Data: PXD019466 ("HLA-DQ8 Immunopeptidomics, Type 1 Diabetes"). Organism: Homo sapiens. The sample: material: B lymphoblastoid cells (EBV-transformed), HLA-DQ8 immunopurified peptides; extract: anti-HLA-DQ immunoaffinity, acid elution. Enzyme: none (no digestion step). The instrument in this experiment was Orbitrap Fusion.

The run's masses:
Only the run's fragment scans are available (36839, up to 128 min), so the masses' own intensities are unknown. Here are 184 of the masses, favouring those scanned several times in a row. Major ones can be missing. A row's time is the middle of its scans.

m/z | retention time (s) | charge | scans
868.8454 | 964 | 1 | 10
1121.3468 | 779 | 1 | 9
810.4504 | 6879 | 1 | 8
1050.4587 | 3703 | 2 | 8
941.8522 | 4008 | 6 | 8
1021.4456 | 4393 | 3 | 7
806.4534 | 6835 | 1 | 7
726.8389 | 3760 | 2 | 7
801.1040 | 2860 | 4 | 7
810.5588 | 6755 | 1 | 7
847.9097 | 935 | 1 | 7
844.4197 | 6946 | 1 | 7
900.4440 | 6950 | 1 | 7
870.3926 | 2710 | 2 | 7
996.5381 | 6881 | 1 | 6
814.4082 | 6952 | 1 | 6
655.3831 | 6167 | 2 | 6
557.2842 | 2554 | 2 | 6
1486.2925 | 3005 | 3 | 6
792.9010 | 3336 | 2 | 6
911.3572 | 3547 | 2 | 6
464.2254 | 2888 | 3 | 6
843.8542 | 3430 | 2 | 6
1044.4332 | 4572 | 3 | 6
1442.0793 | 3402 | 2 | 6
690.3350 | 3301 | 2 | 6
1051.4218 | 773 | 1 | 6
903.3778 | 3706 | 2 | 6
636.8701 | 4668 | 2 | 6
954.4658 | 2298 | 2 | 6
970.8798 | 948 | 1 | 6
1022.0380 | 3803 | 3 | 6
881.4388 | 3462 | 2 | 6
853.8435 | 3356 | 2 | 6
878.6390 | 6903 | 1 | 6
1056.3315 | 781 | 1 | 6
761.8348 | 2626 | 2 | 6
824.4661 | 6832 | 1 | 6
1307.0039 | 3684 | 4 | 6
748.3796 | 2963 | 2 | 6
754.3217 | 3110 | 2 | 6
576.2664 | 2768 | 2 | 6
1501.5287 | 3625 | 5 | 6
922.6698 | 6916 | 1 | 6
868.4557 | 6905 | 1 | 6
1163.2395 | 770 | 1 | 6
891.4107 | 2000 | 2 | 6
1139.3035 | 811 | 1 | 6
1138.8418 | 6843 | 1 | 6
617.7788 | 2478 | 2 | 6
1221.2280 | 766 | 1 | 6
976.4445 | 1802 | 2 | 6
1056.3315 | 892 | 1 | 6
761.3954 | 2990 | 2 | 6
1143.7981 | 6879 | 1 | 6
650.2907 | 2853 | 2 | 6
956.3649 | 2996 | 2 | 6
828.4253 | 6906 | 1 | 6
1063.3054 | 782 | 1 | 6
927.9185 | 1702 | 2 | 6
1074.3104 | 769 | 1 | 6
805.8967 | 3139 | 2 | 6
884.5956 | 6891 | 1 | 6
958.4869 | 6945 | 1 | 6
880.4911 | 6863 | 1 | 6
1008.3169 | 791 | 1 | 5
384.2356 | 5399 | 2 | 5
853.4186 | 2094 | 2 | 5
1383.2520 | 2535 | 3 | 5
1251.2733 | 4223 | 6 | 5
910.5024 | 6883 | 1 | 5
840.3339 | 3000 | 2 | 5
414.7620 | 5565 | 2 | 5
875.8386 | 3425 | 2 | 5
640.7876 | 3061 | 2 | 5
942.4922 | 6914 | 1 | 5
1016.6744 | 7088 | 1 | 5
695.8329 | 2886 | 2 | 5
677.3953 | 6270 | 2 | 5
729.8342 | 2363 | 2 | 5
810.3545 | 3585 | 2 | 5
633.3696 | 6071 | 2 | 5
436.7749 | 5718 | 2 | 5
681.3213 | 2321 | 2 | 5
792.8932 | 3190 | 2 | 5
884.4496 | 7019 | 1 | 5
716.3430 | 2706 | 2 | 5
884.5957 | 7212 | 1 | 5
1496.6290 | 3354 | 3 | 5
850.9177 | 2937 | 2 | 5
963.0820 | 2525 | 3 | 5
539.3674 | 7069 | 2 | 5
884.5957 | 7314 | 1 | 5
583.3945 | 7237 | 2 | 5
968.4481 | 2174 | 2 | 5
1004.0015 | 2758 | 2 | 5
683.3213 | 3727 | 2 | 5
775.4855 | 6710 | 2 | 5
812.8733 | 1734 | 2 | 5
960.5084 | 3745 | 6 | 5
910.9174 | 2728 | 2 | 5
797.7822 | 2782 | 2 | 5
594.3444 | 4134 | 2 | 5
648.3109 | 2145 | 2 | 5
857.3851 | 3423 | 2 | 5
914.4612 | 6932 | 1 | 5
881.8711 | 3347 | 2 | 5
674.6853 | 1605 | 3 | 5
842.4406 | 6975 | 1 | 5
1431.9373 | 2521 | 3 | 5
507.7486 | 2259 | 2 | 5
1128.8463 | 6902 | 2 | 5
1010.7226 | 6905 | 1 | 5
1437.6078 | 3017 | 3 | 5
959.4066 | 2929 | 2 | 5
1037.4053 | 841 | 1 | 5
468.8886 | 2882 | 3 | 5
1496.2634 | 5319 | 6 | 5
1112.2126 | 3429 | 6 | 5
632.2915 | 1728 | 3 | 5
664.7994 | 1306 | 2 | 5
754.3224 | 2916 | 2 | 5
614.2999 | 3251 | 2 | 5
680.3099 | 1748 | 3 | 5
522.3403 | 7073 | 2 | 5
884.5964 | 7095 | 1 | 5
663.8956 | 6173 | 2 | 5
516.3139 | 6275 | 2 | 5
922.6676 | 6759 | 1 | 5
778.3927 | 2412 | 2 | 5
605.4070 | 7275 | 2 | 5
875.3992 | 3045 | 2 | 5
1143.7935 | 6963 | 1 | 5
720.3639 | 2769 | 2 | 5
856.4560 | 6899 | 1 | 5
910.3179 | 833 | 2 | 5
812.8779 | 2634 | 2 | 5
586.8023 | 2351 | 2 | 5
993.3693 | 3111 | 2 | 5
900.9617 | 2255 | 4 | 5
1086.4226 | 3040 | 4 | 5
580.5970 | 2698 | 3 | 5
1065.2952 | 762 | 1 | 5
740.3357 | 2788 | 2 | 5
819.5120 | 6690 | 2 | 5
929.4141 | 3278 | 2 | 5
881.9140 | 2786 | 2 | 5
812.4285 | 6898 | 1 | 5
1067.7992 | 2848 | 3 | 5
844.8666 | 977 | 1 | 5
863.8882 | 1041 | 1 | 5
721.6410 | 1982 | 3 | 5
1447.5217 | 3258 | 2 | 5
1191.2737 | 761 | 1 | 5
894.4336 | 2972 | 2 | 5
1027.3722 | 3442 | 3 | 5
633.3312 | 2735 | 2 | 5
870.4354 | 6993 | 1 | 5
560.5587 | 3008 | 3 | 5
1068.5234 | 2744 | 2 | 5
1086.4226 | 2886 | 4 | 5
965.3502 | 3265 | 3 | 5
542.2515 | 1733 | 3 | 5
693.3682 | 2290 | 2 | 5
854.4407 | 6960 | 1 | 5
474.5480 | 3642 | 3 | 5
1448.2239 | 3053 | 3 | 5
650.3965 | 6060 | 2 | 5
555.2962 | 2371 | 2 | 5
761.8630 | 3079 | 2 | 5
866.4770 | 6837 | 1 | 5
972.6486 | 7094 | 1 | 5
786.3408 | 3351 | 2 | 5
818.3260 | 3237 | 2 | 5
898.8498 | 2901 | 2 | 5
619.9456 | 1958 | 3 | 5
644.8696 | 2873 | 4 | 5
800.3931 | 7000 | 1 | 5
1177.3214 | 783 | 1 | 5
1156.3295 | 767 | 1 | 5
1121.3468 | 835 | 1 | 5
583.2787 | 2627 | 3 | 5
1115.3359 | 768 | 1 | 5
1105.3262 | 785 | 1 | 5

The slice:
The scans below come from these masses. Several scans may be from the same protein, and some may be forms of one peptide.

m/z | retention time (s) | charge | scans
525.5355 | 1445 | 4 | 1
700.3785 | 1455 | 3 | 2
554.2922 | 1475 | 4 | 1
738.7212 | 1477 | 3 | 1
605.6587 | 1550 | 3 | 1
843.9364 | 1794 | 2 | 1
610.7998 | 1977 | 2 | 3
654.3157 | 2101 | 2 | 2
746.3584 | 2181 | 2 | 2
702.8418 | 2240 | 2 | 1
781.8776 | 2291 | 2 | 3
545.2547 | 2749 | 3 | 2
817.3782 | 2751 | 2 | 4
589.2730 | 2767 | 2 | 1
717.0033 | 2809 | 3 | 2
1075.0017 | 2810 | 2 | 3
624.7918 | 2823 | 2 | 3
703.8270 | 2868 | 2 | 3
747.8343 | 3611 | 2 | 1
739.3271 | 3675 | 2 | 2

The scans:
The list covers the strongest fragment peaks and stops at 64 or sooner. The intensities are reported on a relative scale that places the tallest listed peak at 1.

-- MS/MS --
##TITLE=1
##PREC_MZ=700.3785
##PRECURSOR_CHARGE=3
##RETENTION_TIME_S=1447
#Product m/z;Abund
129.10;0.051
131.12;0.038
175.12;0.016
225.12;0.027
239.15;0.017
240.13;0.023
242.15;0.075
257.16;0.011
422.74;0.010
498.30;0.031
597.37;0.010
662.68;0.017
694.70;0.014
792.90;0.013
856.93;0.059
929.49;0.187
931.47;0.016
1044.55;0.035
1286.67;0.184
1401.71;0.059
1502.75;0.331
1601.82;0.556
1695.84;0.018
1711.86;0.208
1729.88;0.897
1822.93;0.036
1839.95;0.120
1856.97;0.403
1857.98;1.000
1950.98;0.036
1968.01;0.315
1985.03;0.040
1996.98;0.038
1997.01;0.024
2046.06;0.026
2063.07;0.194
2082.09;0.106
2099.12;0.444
Rank 1: LQKQVTDLEAEREQKQR
Posterior probability: 0.99
Interpreted peaks:
m/z 1857.98: y15+
m/z 1729.88: y14+
m/z 1601.82: y13+
m/z 2099.12: prec+
m/z 1502.75: y12+
m/z 1968.01: y16-H2O+
m/z 1711.86: y14-H2O+
m/z 929.49: y15++
m/z 1286.67: y10+
m/z 1839.95: y15-H2O+
m/z 242.15: b2+
m/z 1401.71: y11+
m/z 856.93: y14-NH3++
m/z 1044.55: y8+
m/z 498.30: b4+
m/z 225.12: b2-NH3+
m/z 662.68: y16+++
m/z 175.12: y1+
m/z 694.70: prec-NH3+++
m/z 792.90: y13-NH3++
m/z 257.16: int(QK)
m/z 597.37: b5+
m/z 422.74: y6++

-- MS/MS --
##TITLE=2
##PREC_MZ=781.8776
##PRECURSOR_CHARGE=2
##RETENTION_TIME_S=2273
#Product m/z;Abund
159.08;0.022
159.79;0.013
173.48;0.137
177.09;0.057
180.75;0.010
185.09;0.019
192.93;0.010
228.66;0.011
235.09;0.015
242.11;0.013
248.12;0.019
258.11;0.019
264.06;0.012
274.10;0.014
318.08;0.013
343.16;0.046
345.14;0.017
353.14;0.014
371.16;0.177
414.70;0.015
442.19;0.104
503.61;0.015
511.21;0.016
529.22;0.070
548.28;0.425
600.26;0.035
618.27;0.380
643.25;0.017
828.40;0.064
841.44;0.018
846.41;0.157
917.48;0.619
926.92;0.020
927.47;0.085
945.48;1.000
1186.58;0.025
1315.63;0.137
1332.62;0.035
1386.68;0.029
Rank 1: RIYDPGGSVPSGEASA
Posterior probability: 0.90
Interpreted peaks:
m/z 945.48: b9+
m/z 917.48: a9+
m/z 548.28: b4+
m/z 618.27: y7+
m/z 371.16: int(PSGE)
m/z 846.41: b8+
m/z 1315.63: b13+
m/z 442.19: int(PSGEA)
m/z 927.47: b9-H2O+
m/z 529.22: int(PSGEAS)
m/z 828.40: b8-H2O+
m/z 177.09: y2+
m/z 600.26: y7-H2O+
m/z 1186.58: b12+
m/z 159.08: y2-H2O+
m/z 258.11: int(GEA)
m/z 185.09: int(PS)
m/z 248.12: y3+
m/z 345.14: int(SGEA)
m/z 414.70: b8-H2O++
m/z 274.10: int(SGE)
m/z 242.11: int(PSG)

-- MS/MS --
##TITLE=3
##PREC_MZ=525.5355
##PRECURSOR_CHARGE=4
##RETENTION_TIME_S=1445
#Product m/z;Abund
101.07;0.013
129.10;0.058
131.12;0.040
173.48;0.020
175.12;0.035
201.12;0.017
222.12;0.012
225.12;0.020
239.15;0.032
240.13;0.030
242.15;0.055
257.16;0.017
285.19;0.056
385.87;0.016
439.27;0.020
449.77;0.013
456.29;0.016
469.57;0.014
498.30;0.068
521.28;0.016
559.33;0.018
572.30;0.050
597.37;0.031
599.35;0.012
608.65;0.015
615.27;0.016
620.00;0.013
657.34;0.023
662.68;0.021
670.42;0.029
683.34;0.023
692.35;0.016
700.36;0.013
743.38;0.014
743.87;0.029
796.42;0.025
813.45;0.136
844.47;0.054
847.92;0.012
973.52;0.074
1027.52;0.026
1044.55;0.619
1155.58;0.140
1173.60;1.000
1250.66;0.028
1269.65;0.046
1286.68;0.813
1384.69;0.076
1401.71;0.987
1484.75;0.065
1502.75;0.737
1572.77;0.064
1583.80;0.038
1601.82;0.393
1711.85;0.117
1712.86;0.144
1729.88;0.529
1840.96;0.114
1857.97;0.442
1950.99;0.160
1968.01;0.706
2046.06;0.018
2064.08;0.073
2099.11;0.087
Same neutral mass as scan 1, in a different charge state and at about the same time. Recurring here: scan 1's y8+, y10+, y11+, y12+, y13+, y14+, y15+ and y16+++.
Rank 1: LQKQVTDLEAEREQKQR
Posterior probability: 0.99
Interpreted peaks:
m/z 1173.60: y9+
m/z 1401.71: y11+
m/z 1286.68: y10+
m/z 1502.75: y12+
m/z 1968.01: y16-H2O+
m/z 1044.55: y8+
m/z 1729.88: y14+
m/z 1857.97: y15+
m/z 1601.82: y13+
m/z 1712.86: y14-NH3+
m/z 1155.58: y9-H2O+
m/z 813.45: b7+
m/z 1840.96: y15-NH3+
m/z 2099.11: prec+
m/z 1384.69: y11-NH3+
m/z 973.52: y7+
m/z 498.30: b4+
m/z 1484.75: y12-H2O+
m/z 242.15: b2+
m/z 844.47: y6+
m/z 1269.65: y10-NH3+
m/z 1583.80: y13-H2O+
m/z 175.12: y1+
m/z 597.37: b5+
m/z 1027.52: y8-NH3+
m/z 796.42: b7-NH3+
m/z 662.68: y16+++
m/z 225.12: b2-NH3+
m/z 559.33: y4+
m/z 201.12: int(VT)
m/z 257.16: int(QK)
m/z 692.35: y11-H2O++
m/z 521.28: prec-NH3++++
m/z 620.00: y15+++
m/z 101.07: imm(Q)

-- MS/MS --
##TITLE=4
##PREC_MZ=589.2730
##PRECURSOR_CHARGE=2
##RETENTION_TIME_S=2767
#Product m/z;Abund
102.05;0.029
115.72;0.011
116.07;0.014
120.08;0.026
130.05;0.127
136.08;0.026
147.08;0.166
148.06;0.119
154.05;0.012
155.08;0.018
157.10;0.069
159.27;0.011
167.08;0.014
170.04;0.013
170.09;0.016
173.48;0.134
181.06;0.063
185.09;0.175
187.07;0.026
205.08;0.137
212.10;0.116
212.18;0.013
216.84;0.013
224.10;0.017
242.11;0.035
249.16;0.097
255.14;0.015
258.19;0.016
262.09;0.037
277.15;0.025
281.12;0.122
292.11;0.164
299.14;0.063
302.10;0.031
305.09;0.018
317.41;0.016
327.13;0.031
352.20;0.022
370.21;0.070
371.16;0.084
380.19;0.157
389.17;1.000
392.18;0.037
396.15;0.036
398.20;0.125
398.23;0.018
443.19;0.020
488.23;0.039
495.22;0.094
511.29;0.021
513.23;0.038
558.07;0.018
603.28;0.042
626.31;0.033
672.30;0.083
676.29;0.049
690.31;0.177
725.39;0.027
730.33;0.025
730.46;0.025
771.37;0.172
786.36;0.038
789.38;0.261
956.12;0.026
Rank 1: IYDPGGSVPSGE
Posterior probability: 0.99
Interpreted peaks:
m/z 389.17: y4+
m/z 789.38: b8+
m/z 690.31: b7+
m/z 185.09: int(PS)
m/z 771.37: b8-H2O+
m/z 292.11: y3+
m/z 205.08: y2+
m/z 130.05: y1-H2O+
m/z 398.20: int(PGGSV)
m/z 148.06: y1+
m/z 212.10: int(PGG)
m/z 249.16: a2+
m/z 371.16: y4-H2O+
m/z 672.30: b7-H2O+
m/z 157.10: int(PS-CO)
m/z 299.14: int(PGGS)
m/z 603.28: b6+
m/z 488.23: y5+
m/z 786.36: y9+
m/z 392.18: b3+
m/z 242.11: int(PSG)
m/z 327.13: int(DPGG)
m/z 102.05: imm(E)
m/z 136.08: imm(Y)
m/z 187.07: y2-H2O+
m/z 277.15: b2+
m/z 155.08: int(PG)
m/z 224.10: int(PSG-H2O)
m/z 167.08: int(PS-H2O)

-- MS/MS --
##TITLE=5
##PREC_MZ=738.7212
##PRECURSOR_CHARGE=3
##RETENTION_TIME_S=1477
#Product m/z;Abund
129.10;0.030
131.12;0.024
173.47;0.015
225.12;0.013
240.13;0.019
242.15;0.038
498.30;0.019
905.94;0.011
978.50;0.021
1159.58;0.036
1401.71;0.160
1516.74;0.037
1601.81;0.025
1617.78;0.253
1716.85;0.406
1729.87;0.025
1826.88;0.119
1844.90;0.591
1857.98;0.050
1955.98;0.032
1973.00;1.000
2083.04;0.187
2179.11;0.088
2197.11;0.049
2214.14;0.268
Against scan 1, the neutral mass is about 115.03 Da heavier. The peaks in common include scan 1's b2+ and b4+. Shifted by that mass: that scan's y8+ to 1159.58 (y9+ here), y10+ to 1401.71 (y11+ here), y11+ to 1516.74 (y12+ here), y12+ to 1617.78 (y13+ here), y13+ to 1716.85 (y14+ here).
Rank 1: LQKQVTDLEAEREQKQRD
Posterior probability: 0.90
Interpreted peaks:
m/z 1973.00: y16+
m/z 1844.90: y15+
m/z 1716.85: y14+
m/z 2214.14: prec+
m/z 1617.78: y13+
m/z 2083.04: y17-H2O+
m/z 1401.71: y11+
m/z 1826.88: y15-H2O+
m/z 242.15: b2+
m/z 1516.74: y12+
m/z 1159.58: y9+
m/z 1955.98: y16-NH3+
m/z 978.50: y16-NH3++
m/z 498.30: b4+
m/z 225.12: b2-NH3+

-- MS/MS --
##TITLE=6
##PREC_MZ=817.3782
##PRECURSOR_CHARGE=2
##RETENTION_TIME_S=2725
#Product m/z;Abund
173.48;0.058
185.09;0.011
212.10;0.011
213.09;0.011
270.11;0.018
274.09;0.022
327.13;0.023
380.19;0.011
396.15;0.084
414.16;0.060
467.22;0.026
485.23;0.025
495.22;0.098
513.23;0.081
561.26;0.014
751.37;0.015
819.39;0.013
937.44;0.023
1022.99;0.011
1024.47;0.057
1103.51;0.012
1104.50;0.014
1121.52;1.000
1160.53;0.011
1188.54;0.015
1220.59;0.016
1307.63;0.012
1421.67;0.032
Rank 1: DPGGSVPSGEASAAFER
Posterior probability: 0.99
Interpreted peaks:
m/z 1121.52: y11+
m/z 495.22: b6-H2O+
m/z 396.15: b5-H2O+
m/z 513.23: b6+
m/z 414.16: b5+
m/z 1024.47: y10+
m/z 1421.67: y15+
m/z 485.23: a6+
m/z 937.44: y9+
m/z 327.13: b4+
m/z 270.11: b3+
m/z 1220.59: y12+
m/z 1104.50: y11-NH3+
m/z 561.26: y11++
m/z 1307.63: y13+
m/z 1103.51: y11-H2O+
m/z 212.10: int(PGG)
m/z 185.09: a2+
m/z 213.09: b2+

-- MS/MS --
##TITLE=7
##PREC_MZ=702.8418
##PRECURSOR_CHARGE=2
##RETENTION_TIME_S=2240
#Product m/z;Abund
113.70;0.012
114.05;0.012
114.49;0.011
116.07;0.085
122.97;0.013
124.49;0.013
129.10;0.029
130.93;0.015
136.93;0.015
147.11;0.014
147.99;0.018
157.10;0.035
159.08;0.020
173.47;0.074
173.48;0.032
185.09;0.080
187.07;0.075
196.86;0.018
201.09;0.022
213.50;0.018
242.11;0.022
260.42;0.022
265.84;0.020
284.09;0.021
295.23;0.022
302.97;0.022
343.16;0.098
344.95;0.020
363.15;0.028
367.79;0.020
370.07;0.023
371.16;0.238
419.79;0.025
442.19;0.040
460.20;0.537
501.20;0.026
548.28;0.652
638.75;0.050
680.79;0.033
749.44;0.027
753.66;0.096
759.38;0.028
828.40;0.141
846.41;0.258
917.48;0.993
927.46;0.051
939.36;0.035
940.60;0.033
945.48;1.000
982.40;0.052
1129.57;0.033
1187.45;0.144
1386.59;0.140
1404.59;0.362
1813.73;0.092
Compared with scan 2, the neutral mass is about 158.07 Da lighter. The peaks in common include scan 2's b4+, b8+ and b9+. Shifted by that mass: scan 2's y7+ to 460.20 (y5+ here).
Rank 1: RIYDPGGSVPSGEA
Posterior probability: 0.90
Interpreted peaks:
m/z 945.48: b9+
m/z 917.48: a9+
m/z 548.28: b4+
m/z 460.20: y5+
m/z 846.41: b8+
m/z 371.16: int(PSGE)
m/z 828.40: b8-H2O+
m/z 185.09: int(PS)
m/z 187.07: int(GE)
m/z 927.46: b9-H2O+
m/z 442.19: y5-H2O+
m/z 157.10: int(PS-CO)
m/z 1129.57: b11+
m/z 759.38: b7+
m/z 363.15: y4+
m/z 201.09: y2-H2O+
m/z 242.11: int(PSG)
m/z 159.08: int(GE-CO)

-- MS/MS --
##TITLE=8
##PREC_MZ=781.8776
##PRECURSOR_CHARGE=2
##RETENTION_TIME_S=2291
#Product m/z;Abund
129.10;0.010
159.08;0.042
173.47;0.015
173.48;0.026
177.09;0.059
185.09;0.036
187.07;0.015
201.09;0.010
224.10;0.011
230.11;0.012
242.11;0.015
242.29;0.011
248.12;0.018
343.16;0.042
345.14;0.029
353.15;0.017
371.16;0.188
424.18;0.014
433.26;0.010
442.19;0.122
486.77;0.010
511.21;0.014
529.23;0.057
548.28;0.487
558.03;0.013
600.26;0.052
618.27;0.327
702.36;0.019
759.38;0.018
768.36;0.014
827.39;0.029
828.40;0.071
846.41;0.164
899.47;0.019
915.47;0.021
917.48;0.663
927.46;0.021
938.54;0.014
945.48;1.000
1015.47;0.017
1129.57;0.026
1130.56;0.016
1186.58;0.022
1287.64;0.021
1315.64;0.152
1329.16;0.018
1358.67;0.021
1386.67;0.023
Same precursor as scan 2 and at about the same time. The peaks in common include that scan's b4+, b8+, b9+, b12+, b13+, y2+, y3+ and y7+.
Rank 1: RIYDPGGSVPSGEASA
Posterior probability: 0.99
Interpreted peaks:
m/z 945.48: b9+
m/z 917.48: a9+
m/z 548.28: b4+
m/z 618.27: y7+
m/z 371.16: int(PSGE)
m/z 846.41: b8+
m/z 1315.64: b13+
m/z 442.19: int(PSGEA)
m/z 828.40: b8-H2O+
m/z 177.09: y2+
m/z 529.23: int(PSGEAS)
m/z 600.26: y7-H2O+
m/z 159.08: y2-H2O+
m/z 185.09: int(PS)
m/z 345.14: int(SGEA)
m/z 1129.57: b11+
m/z 1386.67: b14+
m/z 1186.58: b12+
m/z 927.46: b9-H2O+
m/z 1358.67: a14+
m/z 1287.64: a13+
m/z 702.36: b6+
m/z 759.38: b7+
m/z 248.12: y3+
m/z 1015.47: y12+
m/z 242.11: int(PSG)
m/z 187.07: int(GE)
m/z 230.11: y3-H2O+
m/z 224.10: int(PSG-H2O)
m/z 433.26: b3+
m/z 201.09: int(EA)

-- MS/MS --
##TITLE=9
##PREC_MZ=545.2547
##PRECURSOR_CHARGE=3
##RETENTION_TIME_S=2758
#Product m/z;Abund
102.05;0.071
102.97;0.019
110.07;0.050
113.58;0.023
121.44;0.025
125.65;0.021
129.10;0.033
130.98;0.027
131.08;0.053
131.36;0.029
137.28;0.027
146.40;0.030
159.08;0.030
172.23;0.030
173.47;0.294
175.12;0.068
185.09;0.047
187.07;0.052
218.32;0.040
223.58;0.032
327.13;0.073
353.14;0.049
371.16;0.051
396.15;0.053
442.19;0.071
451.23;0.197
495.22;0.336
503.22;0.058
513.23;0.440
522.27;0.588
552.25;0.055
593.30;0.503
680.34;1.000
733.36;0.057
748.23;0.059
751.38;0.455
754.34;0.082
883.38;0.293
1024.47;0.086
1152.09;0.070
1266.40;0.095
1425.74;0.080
Same neutral mass as scan 6, in a different charge state. Recurring here: that scan's b4+, b6+ and y10+.
Rank 1: DPGGSVPSGEASAAFER
Posterior probability: 0.99
Interpreted peaks:
m/z 680.34: y6+
m/z 522.27: y4+
m/z 593.30: y5+
m/z 751.38: y7+
m/z 513.23: b6+
m/z 495.22: b6-H2O+
m/z 883.38: b10+
m/z 451.23: y3+
m/z 1024.47: y10+
m/z 754.34: b9+
m/z 327.13: b4+
m/z 442.19: int(PSGEA)
m/z 102.05: imm(E)
m/z 175.12: y1+
m/z 733.36: y7-H2O+
m/z 131.08: int(AS-CO)
m/z 396.15: b5-H2O+
m/z 187.07: int(GE)
m/z 371.16: int(PSGE)
m/z 185.09: a2+
m/z 159.08: int(AS)

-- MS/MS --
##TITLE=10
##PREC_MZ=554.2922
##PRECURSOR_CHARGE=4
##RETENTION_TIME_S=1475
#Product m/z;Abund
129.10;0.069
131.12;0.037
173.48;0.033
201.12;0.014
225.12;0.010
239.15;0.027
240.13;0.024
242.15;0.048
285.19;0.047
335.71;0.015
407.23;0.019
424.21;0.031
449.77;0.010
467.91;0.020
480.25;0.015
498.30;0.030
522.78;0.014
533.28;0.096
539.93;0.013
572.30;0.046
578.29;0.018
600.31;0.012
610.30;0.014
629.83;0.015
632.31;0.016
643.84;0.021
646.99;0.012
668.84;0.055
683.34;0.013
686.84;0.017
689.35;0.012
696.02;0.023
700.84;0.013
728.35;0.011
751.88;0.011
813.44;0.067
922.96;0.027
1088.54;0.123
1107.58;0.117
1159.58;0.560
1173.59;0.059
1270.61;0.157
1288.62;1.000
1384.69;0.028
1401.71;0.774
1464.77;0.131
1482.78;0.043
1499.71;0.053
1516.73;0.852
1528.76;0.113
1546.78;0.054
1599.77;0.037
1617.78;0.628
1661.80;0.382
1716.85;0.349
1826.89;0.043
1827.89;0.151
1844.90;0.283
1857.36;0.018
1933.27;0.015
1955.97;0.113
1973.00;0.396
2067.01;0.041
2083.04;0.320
The same neutral mass as scan 5, at another charge and at about the same time. The peaks in common include that scan's b4+, y9+, y11+, y12+, y13+, y14+, y15+ and y16+.
Rank 1: LQKQVTDLEAEREQKQRD
Posterior probability: 0.99
Interpreted peaks:
m/z 1288.62: y10+
m/z 1516.73: y12+
m/z 1401.71: y11+
m/z 1617.78: y13+
m/z 1159.58: y9+
m/z 1973.00: y16+
m/z 1716.85: y14+
m/z 2083.04: y17-H2O+
m/z 1844.90: y15+
m/z 1270.61: y10-H2O+
m/z 1827.89: y15-NH3+
m/z 1088.54: y8+
m/z 1107.58: prec++
m/z 1955.97: y16-NH3+
m/z 813.44: b7+
m/z 1499.71: y12-NH3+
m/z 242.15: b2+
m/z 1826.89: y15-H2O+
m/z 1599.77: y13-H2O+
m/z 498.30: b4+
m/z 922.96: y15++
m/z 467.91: y11+++
m/z 407.23: b7++
m/z 480.25: y7++
m/z 201.12: int(VT)
m/z 539.93: y13+++
m/z 225.12: b2-NH3+

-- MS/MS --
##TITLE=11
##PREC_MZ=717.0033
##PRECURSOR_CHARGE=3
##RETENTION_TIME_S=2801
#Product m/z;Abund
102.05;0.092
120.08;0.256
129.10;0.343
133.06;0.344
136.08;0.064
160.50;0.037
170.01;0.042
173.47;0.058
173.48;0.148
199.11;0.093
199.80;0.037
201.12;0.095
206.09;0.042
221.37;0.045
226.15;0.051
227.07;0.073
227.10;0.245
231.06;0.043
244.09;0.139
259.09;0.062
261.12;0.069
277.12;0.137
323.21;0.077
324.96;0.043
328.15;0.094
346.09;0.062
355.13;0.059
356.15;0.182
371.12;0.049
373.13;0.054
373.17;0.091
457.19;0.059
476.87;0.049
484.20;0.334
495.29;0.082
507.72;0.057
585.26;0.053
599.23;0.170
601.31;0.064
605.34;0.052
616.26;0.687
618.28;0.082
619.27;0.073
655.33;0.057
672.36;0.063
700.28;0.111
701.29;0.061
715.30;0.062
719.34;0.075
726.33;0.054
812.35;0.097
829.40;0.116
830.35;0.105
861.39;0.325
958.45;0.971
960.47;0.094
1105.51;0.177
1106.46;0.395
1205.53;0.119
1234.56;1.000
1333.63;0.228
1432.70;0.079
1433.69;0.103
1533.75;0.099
Rank 1: KPPSSGTSSEFEVVTPEEQN
Posterior probability: 0.99
Interpreted peaks:
m/z 1234.56: b12+
m/z 958.45: b10+
m/z 616.26: y5+
m/z 133.06: y1+
m/z 484.20: int(PEEQ)
m/z 120.08: imm(F)
m/z 227.10: int(PE)
m/z 1333.63: b13+
m/z 356.15: int(PEE)
m/z 1105.51: b11+
m/z 599.23: y5-NH3+
m/z 244.09: y2-NH3+
m/z 277.12: int(EF)
m/z 829.40: b9+
m/z 700.28: y6-NH3+
m/z 1533.75: b15+
m/z 201.12: int(VT)
m/z 328.15: int(TPE)
m/z 199.11: int(TP)
m/z 1432.70: b14+
m/z 323.21: b3+
m/z 261.12: y2+
m/z 259.09: int(EE)
m/z 457.19: int(TPEE)
m/z 655.33: b7+
m/z 373.13: y3-NH3+
m/z 226.15: b2+

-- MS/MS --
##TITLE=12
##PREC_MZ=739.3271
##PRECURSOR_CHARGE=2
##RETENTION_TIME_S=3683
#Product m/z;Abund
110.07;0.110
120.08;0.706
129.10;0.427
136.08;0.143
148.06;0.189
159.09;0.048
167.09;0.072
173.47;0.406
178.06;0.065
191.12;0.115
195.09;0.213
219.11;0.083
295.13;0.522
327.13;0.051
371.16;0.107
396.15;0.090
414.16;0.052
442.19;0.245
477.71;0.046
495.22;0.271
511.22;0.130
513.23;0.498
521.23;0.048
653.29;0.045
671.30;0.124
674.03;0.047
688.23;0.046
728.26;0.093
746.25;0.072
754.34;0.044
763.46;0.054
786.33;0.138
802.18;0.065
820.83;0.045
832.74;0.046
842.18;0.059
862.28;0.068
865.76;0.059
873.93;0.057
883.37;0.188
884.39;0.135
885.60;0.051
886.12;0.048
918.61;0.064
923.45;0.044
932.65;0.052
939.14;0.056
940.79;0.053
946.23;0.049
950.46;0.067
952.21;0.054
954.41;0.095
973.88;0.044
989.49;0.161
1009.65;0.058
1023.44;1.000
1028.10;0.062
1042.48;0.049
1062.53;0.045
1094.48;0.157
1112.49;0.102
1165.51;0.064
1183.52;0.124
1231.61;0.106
Compared with scan 6, the neutral mass is about 156.10 Da lighter. The peaks in common include scan 6's b4+, b5+ and b6+.
Rank 1: DPGGSVPSGEASAAFE
Posterior probability: 0.98
Interpreted peaks:
m/z 1023.44: b12-H2O+
m/z 120.08: imm(F)
m/z 295.13: y2+
m/z 513.23: b6+
m/z 495.22: b6-H2O+
m/z 442.19: int(PSGEA)
m/z 148.06: y1+
m/z 1094.48: b13-H2O+
m/z 1183.52: b14+
m/z 191.12: int(AF-CO)
m/z 371.16: int(PSGE)
m/z 1112.49: b13+
m/z 954.41: b11+
m/z 396.15: b5-H2O+
m/z 219.11: int(AF)
m/z 1165.51: b14-H2O+
m/z 414.16: b5+
m/z 327.13: b4+
m/z 754.34: b9+

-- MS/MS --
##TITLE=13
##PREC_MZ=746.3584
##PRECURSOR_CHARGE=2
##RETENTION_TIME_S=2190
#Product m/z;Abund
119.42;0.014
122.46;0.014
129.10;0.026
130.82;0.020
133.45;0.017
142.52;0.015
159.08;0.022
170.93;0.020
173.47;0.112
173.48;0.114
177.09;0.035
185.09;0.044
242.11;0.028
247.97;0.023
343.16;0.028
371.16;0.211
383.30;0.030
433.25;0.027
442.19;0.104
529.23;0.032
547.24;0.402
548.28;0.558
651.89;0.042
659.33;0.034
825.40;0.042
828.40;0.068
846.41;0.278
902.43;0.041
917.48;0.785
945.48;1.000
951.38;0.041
Relative to scan 2, the neutral mass is about 71.04 Da lighter. Shared peaks include scan 2's b4+, b8+ and b9+. Moved by the same mass: scan 2's y3+ to 177.09 (y2+ here), y7+ to 547.24 (y6+ here).
Rank 1: RIYDPGGSVPSGEAS
Posterior probability: 0.90
Interpreted peaks:
m/z 945.48: b9+
m/z 917.48: a9+
m/z 548.28: b4+
m/z 547.24: y6+
m/z 846.41: b8+
m/z 371.16: int(PSGE)
m/z 442.19: int(PSGEA)
m/z 828.40: b8-H2O+
m/z 185.09: int(PS)
m/z 177.09: y2+
m/z 529.23: y6-H2O+
m/z 242.11: int(PSG)
m/z 433.25: b3+
m/z 159.08: y2-H2O+

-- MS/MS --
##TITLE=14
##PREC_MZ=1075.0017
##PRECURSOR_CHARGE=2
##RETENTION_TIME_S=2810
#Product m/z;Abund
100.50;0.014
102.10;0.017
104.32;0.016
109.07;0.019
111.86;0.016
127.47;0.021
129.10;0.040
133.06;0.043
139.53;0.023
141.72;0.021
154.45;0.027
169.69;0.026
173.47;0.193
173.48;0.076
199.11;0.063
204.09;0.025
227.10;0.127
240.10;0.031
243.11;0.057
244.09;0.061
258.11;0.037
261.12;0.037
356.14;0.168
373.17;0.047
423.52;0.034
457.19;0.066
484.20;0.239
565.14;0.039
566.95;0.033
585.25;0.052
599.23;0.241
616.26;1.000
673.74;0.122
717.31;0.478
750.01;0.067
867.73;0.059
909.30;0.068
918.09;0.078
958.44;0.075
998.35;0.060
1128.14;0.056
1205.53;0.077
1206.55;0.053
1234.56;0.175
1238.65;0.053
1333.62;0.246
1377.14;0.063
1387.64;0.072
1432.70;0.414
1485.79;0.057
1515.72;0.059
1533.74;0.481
Same neutral mass as scan 11, at another charge and at about the same time. The peaks in common include that scan's b10+, b12+, b13+, b14+, b15+, y1+, y2+ and y5+.
Rank 1: KPPSSGTSSEFEVVTPEEQN
Posterior probability: 0.90
Interpreted peaks:
m/z 616.26: y5+
m/z 1533.74: b15+
m/z 717.31: y6+
m/z 1432.70: b14+
m/z 1333.62: b13+
m/z 599.23: y5-NH3+
m/z 484.20: int(PEEQ)
m/z 1234.56: b12+
m/z 356.14: int(PEE)
m/z 227.10: int(PE)
m/z 958.44: b10+
m/z 457.19: int(TPEE)
m/z 199.11: int(TP)
m/z 244.09: y2-NH3+
m/z 1515.72: b15-H2O+
m/z 243.11: y2-H2O+
m/z 133.06: y1+
m/z 258.11: int(EQ)
m/z 261.12: y2+
m/z 240.10: int(EQ-H2O)

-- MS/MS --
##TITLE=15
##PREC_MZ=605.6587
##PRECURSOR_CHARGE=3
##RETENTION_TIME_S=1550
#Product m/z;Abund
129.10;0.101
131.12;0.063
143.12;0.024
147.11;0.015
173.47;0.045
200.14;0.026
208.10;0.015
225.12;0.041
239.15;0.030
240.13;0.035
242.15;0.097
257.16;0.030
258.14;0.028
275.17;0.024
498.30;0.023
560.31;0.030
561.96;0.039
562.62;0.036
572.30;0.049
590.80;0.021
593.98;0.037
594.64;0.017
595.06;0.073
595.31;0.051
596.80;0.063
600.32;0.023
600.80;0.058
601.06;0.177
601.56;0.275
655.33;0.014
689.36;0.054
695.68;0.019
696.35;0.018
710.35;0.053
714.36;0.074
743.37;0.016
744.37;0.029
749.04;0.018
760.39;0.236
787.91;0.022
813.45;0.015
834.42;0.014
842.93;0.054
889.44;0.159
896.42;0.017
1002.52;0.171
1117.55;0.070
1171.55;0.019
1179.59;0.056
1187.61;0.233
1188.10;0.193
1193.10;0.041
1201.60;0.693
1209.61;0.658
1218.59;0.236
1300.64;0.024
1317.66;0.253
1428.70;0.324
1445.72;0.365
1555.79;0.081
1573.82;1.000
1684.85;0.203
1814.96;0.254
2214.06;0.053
Compared with scan 3, this peptide measures about 284.16 Da lighter. The peaks in common include that scan's b2+, b4+ and b7+. Moved by the same mass: that scan's y4+ to 275.17 (y2+ here), y6+ to 560.31 (y4+ here), y7+ to 689.36 (y5+ here), y8+ to 760.39 (y6+ here), y9+ to 889.44 (y7+ here).
Rank 1: LQKQVTDLEAEREQK
Posterior probability: 0.99
Interpreted peaks:
m/z 1573.82: y13+
m/z 1445.72: y12+
m/z 1428.70: y12-NH3+
m/z 1814.96: prec+
m/z 1317.66: y11+
m/z 760.39: y6+
m/z 1218.59: y10+
m/z 1684.85: y14-NH3+
m/z 1002.52: y8+
m/z 889.44: y7+
m/z 129.10: y1-H2O+
m/z 242.15: b2+
m/z 714.36: y12-H2O++
m/z 1117.55: y9+
m/z 689.36: y5+
m/z 842.93: y14-NH3++
m/z 225.12: b2-NH3+
m/z 560.31: y4+
m/z 257.16: y2-H2O+
m/z 258.14: y2-NH3+
m/z 275.17: y2+
m/z 1300.64: y11-NH3+
m/z 498.30: b4+
m/z 743.37: y6-NH3+
m/z 813.45: b7+
m/z 147.11: y1+

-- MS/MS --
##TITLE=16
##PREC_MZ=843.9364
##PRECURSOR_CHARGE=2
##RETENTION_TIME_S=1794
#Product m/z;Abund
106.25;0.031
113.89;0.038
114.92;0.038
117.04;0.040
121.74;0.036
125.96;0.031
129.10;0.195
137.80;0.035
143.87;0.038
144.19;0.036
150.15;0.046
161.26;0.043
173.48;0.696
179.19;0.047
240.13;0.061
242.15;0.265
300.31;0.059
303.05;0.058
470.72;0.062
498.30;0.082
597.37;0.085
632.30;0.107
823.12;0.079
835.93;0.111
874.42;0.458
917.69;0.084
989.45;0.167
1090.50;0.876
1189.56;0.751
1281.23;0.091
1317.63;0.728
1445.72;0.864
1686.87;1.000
Compared with scan 15, the neutral mass is about 128.10 Da lighter. Recurring here: scan 15's b2+ and b4+. Shifted by that mass: scan 15's y6+ to 632.30 (y5+ here), y8+ to 874.42 (y7+ here), y9+ to 989.45 (y8+ here), y10+ to 1090.50 (y9+ here), y11+ to 1189.56 (y10+ here).
Rank 1: LQKQVTDLEAEREQ
Posterior probability: 0.99
Interpreted peaks:
m/z 1090.50: y9+
m/z 1445.72: y12+
m/z 1189.56: y10+
m/z 1317.63: y11+
m/z 874.42: y7+
m/z 242.15: b2+
m/z 989.45: y8+
m/z 632.30: y5+
m/z 597.37: b5+
m/z 498.30: b4+

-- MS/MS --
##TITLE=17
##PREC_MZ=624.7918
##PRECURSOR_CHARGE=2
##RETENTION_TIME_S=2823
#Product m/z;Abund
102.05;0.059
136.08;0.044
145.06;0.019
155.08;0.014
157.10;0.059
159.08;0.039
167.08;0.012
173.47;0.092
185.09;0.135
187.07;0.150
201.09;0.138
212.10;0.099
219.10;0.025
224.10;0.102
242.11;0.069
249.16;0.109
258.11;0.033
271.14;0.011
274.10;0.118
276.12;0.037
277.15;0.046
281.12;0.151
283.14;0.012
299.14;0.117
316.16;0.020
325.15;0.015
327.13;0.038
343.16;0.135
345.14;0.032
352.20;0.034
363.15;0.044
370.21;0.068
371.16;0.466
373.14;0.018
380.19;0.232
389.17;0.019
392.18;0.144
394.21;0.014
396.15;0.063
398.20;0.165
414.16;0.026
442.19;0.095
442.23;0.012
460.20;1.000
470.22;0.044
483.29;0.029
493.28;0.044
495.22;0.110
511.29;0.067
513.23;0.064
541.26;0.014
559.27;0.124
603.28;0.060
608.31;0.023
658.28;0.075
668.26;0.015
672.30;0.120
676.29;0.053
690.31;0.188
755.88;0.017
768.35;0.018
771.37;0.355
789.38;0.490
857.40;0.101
Relative to scan 4, this peptide measures about 71.04 Da heavier. Recurring here: that scan's b2+, b3+, b6+, b7+ and b8+. Shifted by that mass: scan 4's y1+ to 219.10 (y2+ here), y2+ to 276.12 (y3+ here), y3+ to 363.15 (y4+ here), y4+ to 460.20 (y5+ here), y5+ to 559.27 (y6+ here).
Rank 1: IYDPGGSVPSGEA
Posterior probability: 0.99
Interpreted peaks:
m/z 460.20: y5+
m/z 789.38: b8+
m/z 371.16: int(PSGE)
m/z 771.37: b8-H2O+
m/z 690.31: b7+
m/z 398.20: int(PGGSV)
m/z 187.07: int(GE)
m/z 392.18: b3+
m/z 201.09: y2-H2O+
m/z 185.09: int(PS)
m/z 559.27: y6+
m/z 672.30: b7-H2O+
m/z 274.10: int(SGE)
m/z 299.14: int(PGGS)
m/z 249.16: a2+
m/z 224.10: int(PSG-H2O)
m/z 857.40: y10+
m/z 212.10: int(PGG)
m/z 442.19: y5-H2O+
m/z 242.11: int(PSG)
m/z 603.28: b6+
m/z 157.10: int(PS-CO)
m/z 102.05: imm(E)
m/z 277.15: b2+
m/z 363.15: y4+
m/z 136.08: imm(Y)
m/z 159.08: int(GE-CO)
m/z 327.13: int(DPGG)
m/z 276.12: y3+
m/z 258.11: y3-H2O+
m/z 345.14: y4-H2O+
m/z 219.10: y2+
m/z 145.06: int(GS)
m/z 541.26: y6-H2O+
m/z 155.08: int(PG)
m/z 167.08: int(PS-H2O)

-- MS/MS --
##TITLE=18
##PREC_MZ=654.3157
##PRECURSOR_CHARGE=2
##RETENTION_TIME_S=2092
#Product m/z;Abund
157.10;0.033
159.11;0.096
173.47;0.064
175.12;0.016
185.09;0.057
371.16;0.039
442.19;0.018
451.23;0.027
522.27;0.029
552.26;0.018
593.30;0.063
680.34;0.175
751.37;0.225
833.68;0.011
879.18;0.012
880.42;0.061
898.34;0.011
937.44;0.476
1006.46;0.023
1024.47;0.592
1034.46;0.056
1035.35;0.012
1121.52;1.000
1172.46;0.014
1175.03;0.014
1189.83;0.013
Compared with scan 6, this peptide measures about 326.12 Da lighter. The peaks in common include that scan's y9+, y10+ and y11+.
Rank 1: SVPSGEASAAFER
Posterior probability: 0.99
Interpreted peaks:
m/z 1121.52: y11+
m/z 1024.47: y10+
m/z 937.44: y9+
m/z 751.37: y7+
m/z 680.34: y6+
m/z 159.11: a2+
m/z 593.30: y5+
m/z 880.42: y8+
m/z 185.09: int(PS)
m/z 371.16: int(PSGE)
m/z 157.10: int(PS-CO)
m/z 522.27: y4+
m/z 451.23: y3+
m/z 1006.46: y10-H2O+
m/z 442.19: int(PSGEA)
m/z 552.26: y11-H2O++
m/z 175.12: y1+

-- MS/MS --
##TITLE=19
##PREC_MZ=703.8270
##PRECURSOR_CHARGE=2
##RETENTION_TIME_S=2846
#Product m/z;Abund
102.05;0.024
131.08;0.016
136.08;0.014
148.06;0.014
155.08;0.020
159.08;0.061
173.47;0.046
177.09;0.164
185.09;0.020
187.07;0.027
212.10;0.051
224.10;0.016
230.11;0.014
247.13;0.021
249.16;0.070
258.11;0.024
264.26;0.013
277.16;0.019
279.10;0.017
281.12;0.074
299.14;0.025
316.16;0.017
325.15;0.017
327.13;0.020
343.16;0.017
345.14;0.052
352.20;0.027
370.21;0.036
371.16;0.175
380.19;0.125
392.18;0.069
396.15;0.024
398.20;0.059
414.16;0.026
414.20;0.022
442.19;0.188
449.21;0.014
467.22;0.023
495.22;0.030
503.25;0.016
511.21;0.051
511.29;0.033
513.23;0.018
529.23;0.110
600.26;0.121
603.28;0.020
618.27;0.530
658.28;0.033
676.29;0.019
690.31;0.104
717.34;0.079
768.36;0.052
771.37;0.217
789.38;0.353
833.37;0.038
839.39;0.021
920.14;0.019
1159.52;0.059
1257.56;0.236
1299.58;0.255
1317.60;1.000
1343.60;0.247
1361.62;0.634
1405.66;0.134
Against scan 2, this peptide measures about 156.10 Da lighter. Shared peaks include that scan's y2+ and y7+. Moved by the same mass: scan 2's b4+ to 392.18 (b3+ here), b8+ to 690.31 (b7+ here), b9+ to 789.38 (b8+ here), b13+ to 1159.52 (b12+ here).
Rank 1: IYDPGGSVPSGEASA
Posterior probability: 0.99
Interpreted peaks:
m/z 1317.60: b14+
m/z 618.27: y7+
m/z 789.38: b8+
m/z 1299.58: b14-H2O+
m/z 771.37: b8-H2O+
m/z 442.19: int(PSGEA)
m/z 371.16: int(PSGE)
m/z 177.09: y2+
m/z 600.26: y7-H2O+
m/z 529.23: int(PSGEAS)
m/z 690.31: b7+
m/z 717.34: y8+
m/z 249.16: a2+
m/z 392.18: b3+
m/z 159.08: y2-H2O+
m/z 1159.52: b12+
m/z 398.20: int(PGGSV)
m/z 345.14: int(SGEA)
m/z 212.10: int(PGG)
m/z 187.07: int(GE)
m/z 299.14: int(PGGS)
m/z 102.05: imm(E)
m/z 258.11: int(GEA)
m/z 327.13: int(DPGG)
m/z 603.28: b6+
m/z 185.09: int(PS)
m/z 155.08: int(PG)
m/z 277.16: b2+
m/z 279.10: int(YD)
m/z 136.08: imm(Y)
m/z 230.11: y3-H2O+

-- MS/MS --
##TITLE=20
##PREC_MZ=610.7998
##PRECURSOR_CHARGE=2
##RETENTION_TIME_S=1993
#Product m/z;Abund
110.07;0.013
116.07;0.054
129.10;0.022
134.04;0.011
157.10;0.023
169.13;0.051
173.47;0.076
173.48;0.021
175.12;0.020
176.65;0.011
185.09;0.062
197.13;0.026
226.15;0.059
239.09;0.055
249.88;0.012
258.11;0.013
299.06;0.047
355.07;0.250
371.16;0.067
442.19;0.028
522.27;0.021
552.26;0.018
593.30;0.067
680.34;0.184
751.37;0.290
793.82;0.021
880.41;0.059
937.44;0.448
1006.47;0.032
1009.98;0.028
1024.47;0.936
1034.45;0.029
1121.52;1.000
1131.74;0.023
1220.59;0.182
Against scan 18, the neutral mass is about 87.03 Da lighter. Recurring here: that scan's y4+, y5+, y6+, y7+, y8+, y9+, y10+ and y11+.
Rank 1: VPSGEASAAFER
Posterior probability: 0.99
Interpreted peaks:
m/z 1121.52: y11+
m/z 1024.47: y10+
m/z 937.44: y9+
m/z 751.37: y7+
m/z 680.34: y6+
m/z 1220.59: prec+
m/z 593.30: y5+
m/z 371.16: int(PSGE)
m/z 185.09: int(PS)
m/z 880.41: y8+
m/z 169.13: a2+
m/z 442.19: int(PSGEA)
m/z 197.13: b2+
m/z 157.10: int(PS-CO)
m/z 522.27: y4+
m/z 175.12: y1+
m/z 552.26: y11-H2O++
m/z 258.11: int(GEA)

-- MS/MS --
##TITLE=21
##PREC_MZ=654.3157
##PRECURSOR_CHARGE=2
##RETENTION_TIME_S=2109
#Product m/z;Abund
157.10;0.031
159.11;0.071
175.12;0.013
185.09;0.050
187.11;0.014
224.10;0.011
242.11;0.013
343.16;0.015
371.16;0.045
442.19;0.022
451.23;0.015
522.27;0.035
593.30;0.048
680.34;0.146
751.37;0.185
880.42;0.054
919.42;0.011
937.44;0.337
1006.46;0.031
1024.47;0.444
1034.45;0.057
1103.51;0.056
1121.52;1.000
Same precursor as scan 18 and at about the same time. Shared peaks include scan 18's y4+, y5+, y6+, y7+, y8+, y9+, y10+ and y11+.
Rank 1: SVPSGEASAAFER
Posterior probability: 0.99
Interpreted peaks:
m/z 1121.52: y11+
m/z 1024.47: y10+
m/z 937.44: y9+
m/z 751.37: y7+
m/z 680.34: y6+
m/z 159.11: a2+
m/z 1103.51: y11-H2O+
m/z 880.42: y8+
m/z 185.09: int(PS)
m/z 593.30: y5+
m/z 371.16: int(PSGE)
m/z 522.27: y4+
m/z 1006.46: y10-H2O+
m/z 157.10: int(PS-CO)
m/z 442.19: int(PSGEA)
m/z 451.23: y3+
m/z 187.11: b2+
m/z 175.12: y1+
m/z 242.11: int(PSG)
m/z 919.42: y9-H2O+
m/z 224.10: int(PSG-H2O)

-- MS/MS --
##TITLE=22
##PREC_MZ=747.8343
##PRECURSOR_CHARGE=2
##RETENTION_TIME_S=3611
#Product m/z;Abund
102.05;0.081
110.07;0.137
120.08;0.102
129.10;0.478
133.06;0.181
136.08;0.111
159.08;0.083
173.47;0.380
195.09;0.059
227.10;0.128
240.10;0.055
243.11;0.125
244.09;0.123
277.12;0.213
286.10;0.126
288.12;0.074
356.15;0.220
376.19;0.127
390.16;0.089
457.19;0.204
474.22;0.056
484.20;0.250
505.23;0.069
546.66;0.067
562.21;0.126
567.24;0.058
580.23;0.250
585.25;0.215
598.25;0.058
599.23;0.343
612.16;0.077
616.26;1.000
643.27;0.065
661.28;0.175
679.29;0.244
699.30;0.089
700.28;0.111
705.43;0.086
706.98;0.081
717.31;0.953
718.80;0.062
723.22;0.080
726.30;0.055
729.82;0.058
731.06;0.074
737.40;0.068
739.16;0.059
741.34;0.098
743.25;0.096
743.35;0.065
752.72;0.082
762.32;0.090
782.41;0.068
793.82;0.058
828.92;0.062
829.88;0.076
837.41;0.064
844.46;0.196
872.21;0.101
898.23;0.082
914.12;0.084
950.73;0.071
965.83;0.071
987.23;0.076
Relative to scan 11, the neutral mass is about 654.33 Da lighter. Shared peaks include that scan's y1+ and y5+. Shifted by that mass: scan 11's b12+ to 580.23 (b5+ here), b13+ to 679.29 (b6+ here).
Rank 1: SSEFEVVTPEEQN
Posterior probability: 0.99
Interpreted peaks:
m/z 616.26: y5+
m/z 717.31: y6+
m/z 599.23: y5-NH3+
m/z 580.23: b5+
m/z 484.20: int(PEEQ)
m/z 679.29: b6+
m/z 356.15: int(PEE)
m/z 277.12: int(EF)
m/z 457.19: int(TPEE)
m/z 133.06: y1+
m/z 661.28: b6-H2O+
m/z 227.10: int(PE)
m/z 376.19: int(FEV)
m/z 286.10: b3-H2O+
m/z 562.21: b5-H2O+
m/z 243.11: y2-H2O+
m/z 244.09: y2-NH3+
m/z 700.28: y6-NH3+
m/z 120.08: imm(F)
m/z 390.16: y3+
m/z 699.30: y6-H2O+
m/z 102.05: imm(E)
m/z 505.23: int(EFEV)
m/z 598.25: y5-H2O+

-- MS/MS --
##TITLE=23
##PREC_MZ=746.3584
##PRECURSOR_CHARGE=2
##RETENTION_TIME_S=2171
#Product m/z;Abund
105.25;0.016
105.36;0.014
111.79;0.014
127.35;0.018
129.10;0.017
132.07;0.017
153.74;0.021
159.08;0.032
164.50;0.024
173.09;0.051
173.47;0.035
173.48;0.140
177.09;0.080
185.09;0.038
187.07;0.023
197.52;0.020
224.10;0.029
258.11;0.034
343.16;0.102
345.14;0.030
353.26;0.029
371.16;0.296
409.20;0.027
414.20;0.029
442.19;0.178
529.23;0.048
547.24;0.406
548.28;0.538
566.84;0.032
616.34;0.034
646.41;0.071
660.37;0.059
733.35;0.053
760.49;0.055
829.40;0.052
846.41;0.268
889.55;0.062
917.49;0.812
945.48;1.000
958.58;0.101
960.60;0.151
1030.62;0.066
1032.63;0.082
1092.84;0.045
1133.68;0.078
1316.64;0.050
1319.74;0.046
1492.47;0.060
The same precursor as scan 13 and at about the same time. Recurring here: that scan's b4+, b8+, b9+, y2+ and y6+.
Rank 1: RIYDPGGSVPSGEAS
Posterior probability: 0.90
Interpreted peaks:
m/z 945.48: b9+
m/z 917.49: a9+
m/z 548.28: b4+
m/z 547.24: y6+
m/z 371.16: int(PSGE)
m/z 846.41: b8+
m/z 442.19: int(PSGEA)
m/z 177.09: y2+
m/z 529.23: y6-H2O+
m/z 185.09: int(PS)
m/z 258.11: int(GEA)
m/z 159.08: y2-H2O+
m/z 345.14: y4-H2O+
m/z 187.07: int(GE)

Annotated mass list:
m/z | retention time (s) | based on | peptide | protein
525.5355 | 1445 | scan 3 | LQKQVTDLEAEREQKQR | TNIP1
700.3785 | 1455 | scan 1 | LQKQVTDLEAEREQKQR | TNIP1
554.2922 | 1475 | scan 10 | LQKQVTDLEAEREQKQRD | TNIP1
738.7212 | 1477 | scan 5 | LQKQVTDLEAEREQKQRD | TNIP1
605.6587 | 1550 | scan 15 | LQKQVTDLEAEREQK | TNIP1
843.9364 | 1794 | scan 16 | LQKQVTDLEAEREQ | TNIP1
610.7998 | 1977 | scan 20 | VPSGEASAAFER | TNIP1
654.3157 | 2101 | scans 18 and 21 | SVPSGEASAAFER | TNIP1
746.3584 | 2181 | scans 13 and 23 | RIYDPGGSVPSGEAS | TNIP1
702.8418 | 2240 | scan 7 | RIYDPGGSVPSGEA | TNIP1
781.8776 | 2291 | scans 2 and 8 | RIYDPGGSVPSGEASA | TNIP1
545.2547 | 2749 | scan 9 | DPGGSVPSGEASAAFER | TNIP1
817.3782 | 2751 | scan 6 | DPGGSVPSGEASAAFER | TNIP1
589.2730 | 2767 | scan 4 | IYDPGGSVPSGE | TNIP1
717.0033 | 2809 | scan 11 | KPPSSGTSSEFEVVTPEEQN | TNIP1
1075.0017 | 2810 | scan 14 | KPPSSGTSSEFEVVTPEEQN | TNIP1
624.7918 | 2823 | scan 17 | IYDPGGSVPSGEA | TNIP1
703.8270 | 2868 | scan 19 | IYDPGGSVPSGEASA | TNIP1
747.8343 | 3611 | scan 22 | SSEFEVVTPEEQN | TNIP1
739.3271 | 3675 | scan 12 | DPGGSVPSGEASAAFE | TNIP1

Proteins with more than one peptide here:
- Scans 1, 2, 3, 4, 5, 6, 7, 8, 9, 10, 11, 12, 13, 14, 15, 16, 17, 18, 19, 20, 21, 22 and 23: 16 peptides of TNFAIP3-interacting protein 1 (TNIP1, Q15025). These scans cover residues 8-27, 115-134 and 345-362 of its 636 residues.